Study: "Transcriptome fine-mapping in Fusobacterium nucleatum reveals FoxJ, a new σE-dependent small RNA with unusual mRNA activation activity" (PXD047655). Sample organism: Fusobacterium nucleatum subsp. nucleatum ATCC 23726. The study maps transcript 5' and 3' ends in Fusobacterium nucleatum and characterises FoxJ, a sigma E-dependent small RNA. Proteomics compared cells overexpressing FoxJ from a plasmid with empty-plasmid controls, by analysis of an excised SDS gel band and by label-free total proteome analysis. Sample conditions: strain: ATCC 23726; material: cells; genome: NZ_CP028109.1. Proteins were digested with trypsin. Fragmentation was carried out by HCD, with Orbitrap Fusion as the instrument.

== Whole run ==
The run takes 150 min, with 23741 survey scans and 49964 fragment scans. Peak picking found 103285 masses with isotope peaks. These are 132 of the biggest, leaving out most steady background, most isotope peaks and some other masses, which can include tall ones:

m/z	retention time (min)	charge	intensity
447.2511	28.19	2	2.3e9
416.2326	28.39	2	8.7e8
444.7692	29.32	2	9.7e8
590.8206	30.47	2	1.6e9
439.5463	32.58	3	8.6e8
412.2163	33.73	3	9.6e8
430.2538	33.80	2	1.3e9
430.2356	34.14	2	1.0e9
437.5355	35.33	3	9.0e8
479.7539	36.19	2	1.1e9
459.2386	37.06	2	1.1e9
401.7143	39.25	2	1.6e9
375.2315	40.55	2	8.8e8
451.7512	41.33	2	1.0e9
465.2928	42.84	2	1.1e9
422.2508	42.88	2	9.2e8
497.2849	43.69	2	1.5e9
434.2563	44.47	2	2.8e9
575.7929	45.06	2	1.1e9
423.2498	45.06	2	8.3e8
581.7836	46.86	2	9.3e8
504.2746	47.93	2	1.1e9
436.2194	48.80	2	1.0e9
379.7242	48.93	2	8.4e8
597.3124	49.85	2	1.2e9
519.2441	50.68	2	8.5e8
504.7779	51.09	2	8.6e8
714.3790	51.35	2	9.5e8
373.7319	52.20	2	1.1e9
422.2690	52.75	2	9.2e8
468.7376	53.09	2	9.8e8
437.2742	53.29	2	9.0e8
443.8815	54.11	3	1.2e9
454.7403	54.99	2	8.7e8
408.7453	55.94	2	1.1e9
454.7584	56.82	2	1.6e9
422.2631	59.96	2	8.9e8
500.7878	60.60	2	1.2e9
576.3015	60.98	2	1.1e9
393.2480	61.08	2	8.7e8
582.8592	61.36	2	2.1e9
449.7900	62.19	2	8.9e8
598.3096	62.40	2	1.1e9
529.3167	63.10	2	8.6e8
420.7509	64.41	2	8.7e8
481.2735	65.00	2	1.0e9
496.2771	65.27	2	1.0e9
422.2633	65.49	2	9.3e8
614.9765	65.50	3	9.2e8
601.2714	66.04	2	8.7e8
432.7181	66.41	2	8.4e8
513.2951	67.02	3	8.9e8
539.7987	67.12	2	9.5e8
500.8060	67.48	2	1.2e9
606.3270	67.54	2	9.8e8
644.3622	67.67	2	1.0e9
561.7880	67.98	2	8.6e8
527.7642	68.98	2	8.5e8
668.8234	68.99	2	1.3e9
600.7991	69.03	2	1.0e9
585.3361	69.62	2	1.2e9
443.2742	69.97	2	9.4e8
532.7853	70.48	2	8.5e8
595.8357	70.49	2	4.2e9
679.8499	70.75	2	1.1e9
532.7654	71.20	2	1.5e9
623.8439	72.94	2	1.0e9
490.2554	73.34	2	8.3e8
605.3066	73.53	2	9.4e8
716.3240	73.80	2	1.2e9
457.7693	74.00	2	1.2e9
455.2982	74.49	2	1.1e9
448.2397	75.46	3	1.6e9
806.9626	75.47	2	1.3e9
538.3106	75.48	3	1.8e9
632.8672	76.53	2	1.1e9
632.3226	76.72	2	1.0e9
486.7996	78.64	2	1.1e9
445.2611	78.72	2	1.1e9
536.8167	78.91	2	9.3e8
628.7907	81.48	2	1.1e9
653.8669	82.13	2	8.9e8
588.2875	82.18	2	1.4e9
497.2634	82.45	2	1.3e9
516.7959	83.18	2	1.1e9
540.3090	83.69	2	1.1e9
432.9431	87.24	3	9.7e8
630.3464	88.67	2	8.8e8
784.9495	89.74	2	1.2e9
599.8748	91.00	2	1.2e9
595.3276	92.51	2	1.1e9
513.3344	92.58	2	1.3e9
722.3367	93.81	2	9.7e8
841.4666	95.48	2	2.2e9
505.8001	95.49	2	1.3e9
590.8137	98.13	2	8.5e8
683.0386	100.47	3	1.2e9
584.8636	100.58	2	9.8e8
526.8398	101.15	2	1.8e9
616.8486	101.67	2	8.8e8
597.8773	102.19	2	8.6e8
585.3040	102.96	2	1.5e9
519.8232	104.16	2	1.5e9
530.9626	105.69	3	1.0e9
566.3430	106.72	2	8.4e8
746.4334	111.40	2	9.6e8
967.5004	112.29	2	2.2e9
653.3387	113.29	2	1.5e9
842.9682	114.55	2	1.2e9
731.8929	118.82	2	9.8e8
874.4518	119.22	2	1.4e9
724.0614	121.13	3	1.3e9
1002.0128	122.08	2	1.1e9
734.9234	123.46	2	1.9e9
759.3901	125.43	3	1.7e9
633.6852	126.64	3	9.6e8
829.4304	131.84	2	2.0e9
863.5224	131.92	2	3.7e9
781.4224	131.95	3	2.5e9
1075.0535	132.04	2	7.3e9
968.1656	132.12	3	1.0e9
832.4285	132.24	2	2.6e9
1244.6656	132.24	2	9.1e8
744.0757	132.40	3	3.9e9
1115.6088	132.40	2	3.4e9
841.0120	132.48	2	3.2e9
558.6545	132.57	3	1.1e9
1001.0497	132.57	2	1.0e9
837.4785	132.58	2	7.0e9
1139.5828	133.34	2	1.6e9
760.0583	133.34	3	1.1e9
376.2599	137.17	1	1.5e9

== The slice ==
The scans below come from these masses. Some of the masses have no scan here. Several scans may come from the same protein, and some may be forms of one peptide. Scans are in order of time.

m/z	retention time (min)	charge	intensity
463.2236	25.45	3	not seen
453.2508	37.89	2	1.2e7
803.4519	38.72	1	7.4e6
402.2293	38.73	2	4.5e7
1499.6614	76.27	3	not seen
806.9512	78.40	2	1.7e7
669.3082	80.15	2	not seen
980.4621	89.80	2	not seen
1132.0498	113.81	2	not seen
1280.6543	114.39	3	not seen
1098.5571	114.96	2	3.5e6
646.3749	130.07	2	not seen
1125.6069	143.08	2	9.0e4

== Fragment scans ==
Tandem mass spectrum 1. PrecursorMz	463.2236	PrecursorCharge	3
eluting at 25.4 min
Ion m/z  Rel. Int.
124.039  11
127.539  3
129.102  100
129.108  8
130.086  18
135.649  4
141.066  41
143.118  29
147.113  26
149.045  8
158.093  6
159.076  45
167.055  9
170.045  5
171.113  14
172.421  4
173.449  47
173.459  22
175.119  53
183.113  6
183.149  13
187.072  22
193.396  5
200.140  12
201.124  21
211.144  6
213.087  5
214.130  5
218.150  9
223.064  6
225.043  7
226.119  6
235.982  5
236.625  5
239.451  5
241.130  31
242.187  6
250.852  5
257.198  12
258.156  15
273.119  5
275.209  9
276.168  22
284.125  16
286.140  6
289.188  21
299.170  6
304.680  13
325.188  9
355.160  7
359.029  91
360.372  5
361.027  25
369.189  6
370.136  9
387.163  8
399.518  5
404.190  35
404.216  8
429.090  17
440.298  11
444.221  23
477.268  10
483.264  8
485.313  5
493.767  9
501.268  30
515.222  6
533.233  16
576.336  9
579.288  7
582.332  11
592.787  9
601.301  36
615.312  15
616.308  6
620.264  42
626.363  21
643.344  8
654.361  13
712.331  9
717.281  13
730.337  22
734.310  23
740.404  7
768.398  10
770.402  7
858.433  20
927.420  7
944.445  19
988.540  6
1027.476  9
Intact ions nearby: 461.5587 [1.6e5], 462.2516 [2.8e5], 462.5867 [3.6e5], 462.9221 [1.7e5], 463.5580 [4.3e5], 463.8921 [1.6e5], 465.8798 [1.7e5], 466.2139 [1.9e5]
Assigned peaks:
175.119  y1
404.190  y3
533.233  y4
620.264  y5
734.310  y6
944.445  y8
601.301  y10^2
187.072  b2
444.221  b4
654.361  b6
768.398  b7
158.093  y1-NH3
273.119  y2-NH3
387.163  y3-NH3
515.222  y4-H2O
717.281  y6-NH3
927.420  y8-NH3
592.787  y10-NH3^2
159.076  a2
626.363  a6
740.404  a7
325.188  internal PIN
Putative peptide: GETRPINSENDR
Estimated confidence: near certain, 99%
Could also be: none
From: D-glycero-beta-D-manno-heptose 1-phosphate adenylyltransferase (rfaE2, A0A3P1VU69)

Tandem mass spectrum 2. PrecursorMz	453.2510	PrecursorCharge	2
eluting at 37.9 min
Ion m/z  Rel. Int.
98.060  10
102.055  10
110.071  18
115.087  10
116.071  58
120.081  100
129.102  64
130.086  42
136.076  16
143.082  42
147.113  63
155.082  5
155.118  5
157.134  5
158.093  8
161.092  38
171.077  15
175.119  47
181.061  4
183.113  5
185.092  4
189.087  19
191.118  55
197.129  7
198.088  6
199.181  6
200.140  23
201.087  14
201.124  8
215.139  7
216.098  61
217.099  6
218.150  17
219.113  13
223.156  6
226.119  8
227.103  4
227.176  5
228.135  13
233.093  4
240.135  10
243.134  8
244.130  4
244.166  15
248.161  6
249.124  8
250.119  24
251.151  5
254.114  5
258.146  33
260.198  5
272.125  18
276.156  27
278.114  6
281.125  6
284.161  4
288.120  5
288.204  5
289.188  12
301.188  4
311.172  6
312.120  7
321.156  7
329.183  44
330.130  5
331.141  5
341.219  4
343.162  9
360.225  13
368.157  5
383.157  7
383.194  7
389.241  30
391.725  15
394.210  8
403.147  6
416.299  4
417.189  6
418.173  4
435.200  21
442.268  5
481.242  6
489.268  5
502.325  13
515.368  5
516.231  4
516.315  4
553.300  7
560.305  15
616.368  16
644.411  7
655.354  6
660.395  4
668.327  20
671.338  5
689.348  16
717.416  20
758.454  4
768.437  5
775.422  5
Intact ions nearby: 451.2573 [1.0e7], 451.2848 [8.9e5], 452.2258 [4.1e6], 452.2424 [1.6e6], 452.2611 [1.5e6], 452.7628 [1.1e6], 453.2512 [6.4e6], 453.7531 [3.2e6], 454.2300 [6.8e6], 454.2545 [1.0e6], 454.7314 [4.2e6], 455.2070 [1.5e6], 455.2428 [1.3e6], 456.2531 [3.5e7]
Assigned peaks:
147.113  y1
276.156  y2
389.241  y3
502.325  y4
616.368  y5
717.416  y6
189.087  b2
129.102  y1-H2O
130.086  y1-NH3
258.146  y2-H2O
171.077  b2-H2O
272.125  b3-H2O
161.092  a2
311.172  internal TNI-H2O
329.183  internal TNI
341.219  internal NII
442.268  internal TNII
102.055  immonium E
Putative peptide: STTNIIEK
Estimated confidence: near certain, 99%
Could also be: none
From: D-glycero-beta-D-manno-heptose 1-phosphate adenylyltransferase (rfaE2, A0A3P1VU69)
Another precursor seems to contribute: AFEAEAAAK [z=2] - y2 218.150, b2 219.113, y3 289.188, y4 360.225, y5 489.268, y6 560.305, y7 689.348

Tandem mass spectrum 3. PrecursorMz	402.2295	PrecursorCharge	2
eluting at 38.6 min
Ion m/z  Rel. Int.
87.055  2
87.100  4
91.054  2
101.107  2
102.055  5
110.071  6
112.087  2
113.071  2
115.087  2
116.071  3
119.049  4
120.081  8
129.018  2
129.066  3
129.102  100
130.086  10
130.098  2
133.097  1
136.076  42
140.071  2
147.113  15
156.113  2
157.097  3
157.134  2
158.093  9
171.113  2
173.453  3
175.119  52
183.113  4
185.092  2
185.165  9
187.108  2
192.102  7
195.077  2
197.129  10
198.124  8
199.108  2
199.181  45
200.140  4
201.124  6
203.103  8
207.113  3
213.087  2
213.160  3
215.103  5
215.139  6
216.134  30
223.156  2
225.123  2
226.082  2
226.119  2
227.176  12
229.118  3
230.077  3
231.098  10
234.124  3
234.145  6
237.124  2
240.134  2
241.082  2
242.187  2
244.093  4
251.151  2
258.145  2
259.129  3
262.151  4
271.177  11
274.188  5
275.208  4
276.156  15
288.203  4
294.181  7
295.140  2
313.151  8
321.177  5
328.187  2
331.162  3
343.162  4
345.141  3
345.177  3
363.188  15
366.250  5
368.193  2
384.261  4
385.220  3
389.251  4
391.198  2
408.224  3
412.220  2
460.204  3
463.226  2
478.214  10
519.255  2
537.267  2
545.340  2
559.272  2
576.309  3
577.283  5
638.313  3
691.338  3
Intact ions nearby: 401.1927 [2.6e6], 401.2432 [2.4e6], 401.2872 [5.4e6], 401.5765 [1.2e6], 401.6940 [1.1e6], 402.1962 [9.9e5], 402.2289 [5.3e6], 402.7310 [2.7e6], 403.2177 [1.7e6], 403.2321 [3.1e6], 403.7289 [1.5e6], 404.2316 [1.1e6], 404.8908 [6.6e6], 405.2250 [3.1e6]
Assigned peaks:
276.156  y2
363.188  y3
478.214  y4
577.283  y5
227.176  b2
258.145  y2-H2O
259.129  y2-NH3
345.177  y3-H2O
460.204  y4-H2O
231.098  y4-NH3^2
559.272  y5-H2O
199.181  a2
101.107  immonium K
102.055  immonium E
Putative peptide: ILVDSKE
Estimated confidence: very likely, 95%
Could also be: none
From: L-serine ammonia-lyase (sdaA, D5RCJ4)

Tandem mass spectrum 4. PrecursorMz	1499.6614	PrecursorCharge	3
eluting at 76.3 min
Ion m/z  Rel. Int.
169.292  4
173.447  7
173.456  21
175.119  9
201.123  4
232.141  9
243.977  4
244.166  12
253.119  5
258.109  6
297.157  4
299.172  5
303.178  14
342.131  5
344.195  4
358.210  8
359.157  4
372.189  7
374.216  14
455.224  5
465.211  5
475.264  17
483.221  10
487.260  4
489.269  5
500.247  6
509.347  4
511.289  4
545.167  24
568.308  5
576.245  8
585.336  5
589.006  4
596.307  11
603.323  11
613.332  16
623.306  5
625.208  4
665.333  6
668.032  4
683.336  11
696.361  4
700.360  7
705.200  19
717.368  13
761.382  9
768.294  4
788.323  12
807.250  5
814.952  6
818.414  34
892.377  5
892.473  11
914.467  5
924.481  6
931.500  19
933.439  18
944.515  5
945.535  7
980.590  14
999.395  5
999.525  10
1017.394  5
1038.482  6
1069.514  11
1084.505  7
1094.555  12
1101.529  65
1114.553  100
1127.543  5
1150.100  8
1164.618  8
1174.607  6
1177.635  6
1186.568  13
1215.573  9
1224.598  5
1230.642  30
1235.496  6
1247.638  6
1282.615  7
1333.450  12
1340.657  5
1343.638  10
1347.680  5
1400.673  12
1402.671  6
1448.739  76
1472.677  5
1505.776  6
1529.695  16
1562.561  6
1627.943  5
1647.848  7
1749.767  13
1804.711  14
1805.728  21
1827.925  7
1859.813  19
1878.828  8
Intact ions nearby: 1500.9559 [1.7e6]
Assigned peaks: -
Putative peptide: not identified

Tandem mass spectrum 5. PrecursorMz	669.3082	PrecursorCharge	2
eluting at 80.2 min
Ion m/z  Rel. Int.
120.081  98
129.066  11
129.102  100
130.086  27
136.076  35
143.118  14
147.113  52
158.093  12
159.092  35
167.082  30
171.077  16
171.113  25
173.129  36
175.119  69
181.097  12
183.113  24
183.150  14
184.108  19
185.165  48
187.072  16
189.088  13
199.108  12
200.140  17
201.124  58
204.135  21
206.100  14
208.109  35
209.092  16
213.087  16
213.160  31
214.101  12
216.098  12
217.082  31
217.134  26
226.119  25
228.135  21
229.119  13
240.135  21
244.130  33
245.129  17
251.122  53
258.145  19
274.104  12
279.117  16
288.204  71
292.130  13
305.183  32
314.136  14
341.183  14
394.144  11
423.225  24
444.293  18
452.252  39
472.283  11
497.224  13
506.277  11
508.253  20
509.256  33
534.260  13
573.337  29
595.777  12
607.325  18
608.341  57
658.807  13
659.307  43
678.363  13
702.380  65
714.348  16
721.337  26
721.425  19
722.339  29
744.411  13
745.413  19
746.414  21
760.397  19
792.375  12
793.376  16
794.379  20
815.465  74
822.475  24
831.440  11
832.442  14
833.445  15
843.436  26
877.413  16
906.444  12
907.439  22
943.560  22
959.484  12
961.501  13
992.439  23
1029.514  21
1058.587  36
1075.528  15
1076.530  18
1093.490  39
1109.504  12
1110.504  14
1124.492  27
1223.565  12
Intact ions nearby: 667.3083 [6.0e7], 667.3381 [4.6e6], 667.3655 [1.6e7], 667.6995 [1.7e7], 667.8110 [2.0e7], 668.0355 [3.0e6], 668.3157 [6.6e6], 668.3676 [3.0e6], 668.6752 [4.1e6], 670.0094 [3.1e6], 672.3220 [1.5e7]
Assigned peaks:
147.113  y1
423.225  y3
714.348  y5
877.413  y6
992.439  y7
1093.490  y8
595.777  y9^2
245.129  b2
129.102  y1-H2O
130.086  y1-NH3
258.145  y2-H2O
534.260  y4-NH3
217.134  a2
120.081  immonium F
136.076  immonium Y
Putative peptide: FPTDYYQFEK
Estimated confidence: near certain, 99%
Could also be: none
From: asparaginase (ansB, D5RBI8)

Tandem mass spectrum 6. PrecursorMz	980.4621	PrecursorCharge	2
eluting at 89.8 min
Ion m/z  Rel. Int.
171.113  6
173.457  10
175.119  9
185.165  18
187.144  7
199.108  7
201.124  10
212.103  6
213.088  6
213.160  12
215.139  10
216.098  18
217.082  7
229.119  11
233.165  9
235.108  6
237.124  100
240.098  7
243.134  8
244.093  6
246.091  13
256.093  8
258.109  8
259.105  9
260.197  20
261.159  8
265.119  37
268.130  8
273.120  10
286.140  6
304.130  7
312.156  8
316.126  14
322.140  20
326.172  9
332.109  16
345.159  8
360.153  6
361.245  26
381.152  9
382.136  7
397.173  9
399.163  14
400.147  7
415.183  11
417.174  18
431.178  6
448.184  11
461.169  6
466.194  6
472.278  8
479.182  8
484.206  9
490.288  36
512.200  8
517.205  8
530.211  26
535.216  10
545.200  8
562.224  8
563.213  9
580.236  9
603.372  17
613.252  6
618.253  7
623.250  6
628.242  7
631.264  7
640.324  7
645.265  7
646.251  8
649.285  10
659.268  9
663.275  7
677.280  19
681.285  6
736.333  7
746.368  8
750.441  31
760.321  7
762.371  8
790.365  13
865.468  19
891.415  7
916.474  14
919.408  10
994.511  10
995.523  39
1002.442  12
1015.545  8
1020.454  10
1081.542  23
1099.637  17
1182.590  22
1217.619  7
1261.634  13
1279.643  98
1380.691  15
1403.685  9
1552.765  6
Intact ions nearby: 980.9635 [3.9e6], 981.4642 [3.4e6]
Assigned peaks:
260.197  y2
361.245  y3
490.288  y4
603.372  y5
750.441  y6
865.468  y7
994.511  y8
1081.542  y9
1182.590  y10
1279.643  y11
640.324  y11^2
1380.691  y12
265.119  b2
322.140  b3
466.194  b5
580.236  b6
681.285  b7
472.278  y4-H2O
1261.634  y11-H2O
304.130  b3-H2O
448.184  b5-H2O
562.224  b6-H2O
563.213  b6-NH3
663.275  b7-H2O
760.321  b8-H2O
237.124  a2
171.113  internal TP-CO
187.144  internal TL-CO
199.108  internal TP
215.139  internal TL
216.098  internal NT
217.082  internal SE
233.165  internal FI-CO
243.134  internal IE
259.105  internal SGN
261.159  internal FI
268.130  internal PTS-H2O
273.120  internal GNT
286.140  internal PTS
316.126  internal GSGN
332.109  internal SED
360.153  internal SGNT
415.183  internal PTSE
530.211  internal PTSED
677.280  internal PTSEDF
Putative peptide: TYGSGNTPTSEDFIETLK
Estimated confidence: near certain, 99%
Could also be: none
From: asparaginase (ansB, D5RBI8)

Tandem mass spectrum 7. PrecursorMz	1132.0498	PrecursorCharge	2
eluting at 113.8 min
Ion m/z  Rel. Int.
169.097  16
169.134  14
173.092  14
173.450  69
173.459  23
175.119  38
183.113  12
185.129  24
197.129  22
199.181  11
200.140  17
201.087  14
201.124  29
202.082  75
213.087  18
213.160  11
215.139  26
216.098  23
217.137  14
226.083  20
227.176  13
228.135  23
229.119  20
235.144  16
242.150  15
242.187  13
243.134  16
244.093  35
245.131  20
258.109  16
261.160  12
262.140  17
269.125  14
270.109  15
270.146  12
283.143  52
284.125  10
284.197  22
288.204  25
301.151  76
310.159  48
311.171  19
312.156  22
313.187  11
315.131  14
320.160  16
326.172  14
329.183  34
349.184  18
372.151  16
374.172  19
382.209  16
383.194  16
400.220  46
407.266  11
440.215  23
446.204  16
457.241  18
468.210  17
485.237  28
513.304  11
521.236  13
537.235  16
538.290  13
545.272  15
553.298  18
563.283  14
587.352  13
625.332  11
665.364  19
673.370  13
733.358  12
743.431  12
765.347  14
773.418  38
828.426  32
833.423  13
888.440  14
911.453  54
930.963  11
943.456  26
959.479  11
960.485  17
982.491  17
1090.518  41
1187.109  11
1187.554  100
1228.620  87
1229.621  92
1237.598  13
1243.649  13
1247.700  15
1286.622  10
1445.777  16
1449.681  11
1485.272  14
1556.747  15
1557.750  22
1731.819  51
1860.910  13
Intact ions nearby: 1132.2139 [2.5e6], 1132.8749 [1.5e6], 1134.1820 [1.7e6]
Assigned peaks:
262.140  y2
538.290  y4
911.453  y7
982.491  y8
202.082  b2
301.151  b3
400.220  b4
563.283  b5
283.143  b3-H2O
284.125  b3-NH3
382.209  b4-H2O
383.194  b4-NH3
545.272  b5-H2O
Putative peptide: SNVVYVGTNAEFAPFEYLDK
Estimated confidence: very likely, 90%
Could also be: none
From: ABC transporter, substrate-binding protein, family 3 (cjaC, D5RDT5)

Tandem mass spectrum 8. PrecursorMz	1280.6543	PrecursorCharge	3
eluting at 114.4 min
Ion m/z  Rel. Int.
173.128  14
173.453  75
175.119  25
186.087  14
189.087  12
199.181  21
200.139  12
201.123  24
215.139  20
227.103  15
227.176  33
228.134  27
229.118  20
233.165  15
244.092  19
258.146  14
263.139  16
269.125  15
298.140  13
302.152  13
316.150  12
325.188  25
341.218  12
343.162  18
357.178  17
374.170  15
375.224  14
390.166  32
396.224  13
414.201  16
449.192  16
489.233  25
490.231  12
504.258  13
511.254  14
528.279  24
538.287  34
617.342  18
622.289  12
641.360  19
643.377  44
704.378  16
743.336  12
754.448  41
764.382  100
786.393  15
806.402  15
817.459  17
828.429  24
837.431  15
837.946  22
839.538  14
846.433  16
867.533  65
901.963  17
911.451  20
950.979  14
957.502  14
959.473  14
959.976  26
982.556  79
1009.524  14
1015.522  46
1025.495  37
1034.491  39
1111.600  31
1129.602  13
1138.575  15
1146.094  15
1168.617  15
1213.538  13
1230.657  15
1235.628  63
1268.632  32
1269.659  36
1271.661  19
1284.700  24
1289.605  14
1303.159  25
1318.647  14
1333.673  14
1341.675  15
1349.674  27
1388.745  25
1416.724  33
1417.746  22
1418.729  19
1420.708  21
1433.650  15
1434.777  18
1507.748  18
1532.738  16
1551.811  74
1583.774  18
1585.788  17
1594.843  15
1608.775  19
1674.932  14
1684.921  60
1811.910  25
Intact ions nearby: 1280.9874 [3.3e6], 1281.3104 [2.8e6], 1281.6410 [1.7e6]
Assigned peaks: -
Putative peptide: none found
Some peaks fit a peptide that may have been co-isolated: ERIELLIDEGTFKEEDVTLTSANPINFPEYVEK [z=3] - y3 375.224, b4 528.279, y4 538.287, b5 641.360, b6 754.448, y6 764.382, b7 867.533, y7 911.451, b8 982.556, y8 1025.495, b9 1111.600, y9 1138.575, b10 1168.617, y10 1235.628, y11 1349.674, y12 1420.708, y13 1507.748

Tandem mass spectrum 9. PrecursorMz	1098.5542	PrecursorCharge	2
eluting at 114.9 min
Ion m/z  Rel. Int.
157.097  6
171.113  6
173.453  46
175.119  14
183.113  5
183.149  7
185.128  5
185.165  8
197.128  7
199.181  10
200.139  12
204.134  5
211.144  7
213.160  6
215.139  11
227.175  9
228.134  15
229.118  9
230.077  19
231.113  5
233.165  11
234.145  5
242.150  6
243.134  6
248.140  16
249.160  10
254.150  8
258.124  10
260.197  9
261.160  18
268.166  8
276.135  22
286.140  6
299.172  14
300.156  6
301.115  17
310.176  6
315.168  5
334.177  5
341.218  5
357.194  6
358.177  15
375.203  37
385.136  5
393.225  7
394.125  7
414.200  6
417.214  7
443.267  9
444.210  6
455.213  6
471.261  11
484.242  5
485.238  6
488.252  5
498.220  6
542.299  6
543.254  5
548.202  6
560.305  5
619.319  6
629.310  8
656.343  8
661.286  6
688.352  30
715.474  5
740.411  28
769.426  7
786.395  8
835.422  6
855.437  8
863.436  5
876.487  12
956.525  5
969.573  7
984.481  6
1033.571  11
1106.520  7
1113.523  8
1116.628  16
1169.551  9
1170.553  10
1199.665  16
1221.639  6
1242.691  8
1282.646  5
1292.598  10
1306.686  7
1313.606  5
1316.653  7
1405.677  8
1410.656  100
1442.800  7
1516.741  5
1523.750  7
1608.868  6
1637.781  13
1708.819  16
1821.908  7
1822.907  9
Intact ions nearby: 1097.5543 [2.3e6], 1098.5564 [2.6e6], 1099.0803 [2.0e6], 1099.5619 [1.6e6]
Assigned peaks:
175.119  y1
393.225  y3
740.411  y6
855.437  y7
984.481  y8
1113.523  y9
1313.606  y11
1410.656  y12
1523.750  y13
1637.781  y14
1708.819  y15
1821.908  y16
276.135  b2
375.203  b3
258.124  b2-H2O
357.194  b3-H2O
358.177  b3-NH3
471.261  b4-NH3
542.299  b5-NH3
656.343  b6-NH3
769.426  b7-NH3
248.140  a2
299.172  internal IAN
1822.907  y16 iso1
Putative peptide: QFVIANIPAEEEDYAIAFR
Estimated confidence: near certain, 99%
Could also be: none
From: ABC transporter, substrate-binding protein, family 3 (cjaC, D5RDT5)
Another precursor seems to contribute: GVEYGLASLC[Carbamidomethyl]IGGGM[Oxidation]GTALILK [z=2] - b2 157.097, y2 260.197, b3 286.140, y7 715.474, y11 1033.571, y13 1306.686

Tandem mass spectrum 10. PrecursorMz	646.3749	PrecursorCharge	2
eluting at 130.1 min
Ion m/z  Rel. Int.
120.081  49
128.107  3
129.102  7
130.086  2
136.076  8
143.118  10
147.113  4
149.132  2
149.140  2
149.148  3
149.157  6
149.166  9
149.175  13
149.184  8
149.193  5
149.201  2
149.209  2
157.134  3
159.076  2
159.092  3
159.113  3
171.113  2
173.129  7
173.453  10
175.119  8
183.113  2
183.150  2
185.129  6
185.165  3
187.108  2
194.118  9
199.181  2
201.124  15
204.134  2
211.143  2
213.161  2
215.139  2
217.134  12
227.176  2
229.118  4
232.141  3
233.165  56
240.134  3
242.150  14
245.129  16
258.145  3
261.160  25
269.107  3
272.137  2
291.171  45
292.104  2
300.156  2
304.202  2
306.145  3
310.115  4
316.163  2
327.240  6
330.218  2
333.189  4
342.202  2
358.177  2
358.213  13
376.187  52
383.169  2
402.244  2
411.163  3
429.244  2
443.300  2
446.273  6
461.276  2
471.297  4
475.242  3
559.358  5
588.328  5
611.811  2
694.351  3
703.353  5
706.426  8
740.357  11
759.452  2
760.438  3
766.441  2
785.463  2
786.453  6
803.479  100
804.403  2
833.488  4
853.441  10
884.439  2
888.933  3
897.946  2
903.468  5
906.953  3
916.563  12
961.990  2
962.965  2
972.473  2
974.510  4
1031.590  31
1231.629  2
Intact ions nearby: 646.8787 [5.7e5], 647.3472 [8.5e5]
Assigned peaks:
175.119  y1
232.141  y2
333.189  y3
446.273  y4
559.358  y5
706.426  y6
803.479  y7
402.244  y7^2
916.563  y8
1031.590  y9
261.160  b2
376.187  b3
316.163  y3-NH3
429.244  y4-NH3
785.463  y7-H2O
786.453  y7-NH3
358.177  b3-H2O
233.165  a2
159.076  internal TG
183.150  internal IP-CO
199.181  internal IL-CO
201.124  internal ID-CO
211.143  internal IP
215.139  internal LT
217.134  internal PF-CO
227.176  internal IL
229.118  internal ID
245.129  internal PF
342.202  internal IDI
358.213  internal IPF
471.297  internal IPFI
120.081  immonium F
Putative peptide: FIDIPFILTGR
Estimated confidence: near certain, 99%
Could also be: none
From: O-antigen ligase domain-containing protein (HMPREF0397_1950, D5RFG5)

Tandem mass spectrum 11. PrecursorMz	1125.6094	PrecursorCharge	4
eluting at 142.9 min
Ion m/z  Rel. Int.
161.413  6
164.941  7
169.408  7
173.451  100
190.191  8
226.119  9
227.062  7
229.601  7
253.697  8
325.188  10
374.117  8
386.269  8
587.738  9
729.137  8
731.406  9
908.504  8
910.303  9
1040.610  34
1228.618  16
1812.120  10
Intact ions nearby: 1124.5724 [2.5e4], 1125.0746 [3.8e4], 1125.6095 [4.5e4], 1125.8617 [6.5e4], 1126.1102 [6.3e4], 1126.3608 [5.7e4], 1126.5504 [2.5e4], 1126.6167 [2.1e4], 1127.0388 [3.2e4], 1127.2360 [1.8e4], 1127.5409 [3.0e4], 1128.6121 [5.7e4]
Assigned peaks: -
Putative peptide: unidentified

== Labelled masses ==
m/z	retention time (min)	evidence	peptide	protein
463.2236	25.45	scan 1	GETRPINSENDR	rfaE2
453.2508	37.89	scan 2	STTNIIEK	rfaE2
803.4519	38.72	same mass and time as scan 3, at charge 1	ILVDSKE	sdaA
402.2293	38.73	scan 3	ILVDSKE	sdaA
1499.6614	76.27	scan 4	unlabelled	-
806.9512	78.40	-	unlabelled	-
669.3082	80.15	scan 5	FPTDYYQFEK	ansB
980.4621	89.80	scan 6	TYGSGNTPTSEDFIETLK	ansB
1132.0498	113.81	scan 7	SNVVYVGTNAEFAPFEYLDK	cjaC
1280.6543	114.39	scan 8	unlabelled	-
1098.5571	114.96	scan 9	QFVIANIPAEEEDYAIAFR	cjaC
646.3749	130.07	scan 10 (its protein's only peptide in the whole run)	FIDIPFILTGR	O-antigen ligase domain-containing protein (D5RFG5) (rests on one peptide)
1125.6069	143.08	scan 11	unlabelled	-

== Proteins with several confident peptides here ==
- Scans 1 and 2: 2 peptides of D-glycero-beta-D-manno-heptose 1-phosphate adenylyltransferase (rfaE2, A0A3P1VU69). These scans cover residues 65-76 and 143-150 of its 154 residues.
- Scans 5 and 6: 2 peptides of asparaginase (ansB, D5RBI8). These scans cover residues 40-49 and 241-258 of its 336 residues.
- Scans 7 and 9: 2 peptides of ABC transporter, substrate-binding protein, family 3 (cjaC, D5RDT5). These scans cover residues 25-44 and 192-210 of its 242 residues.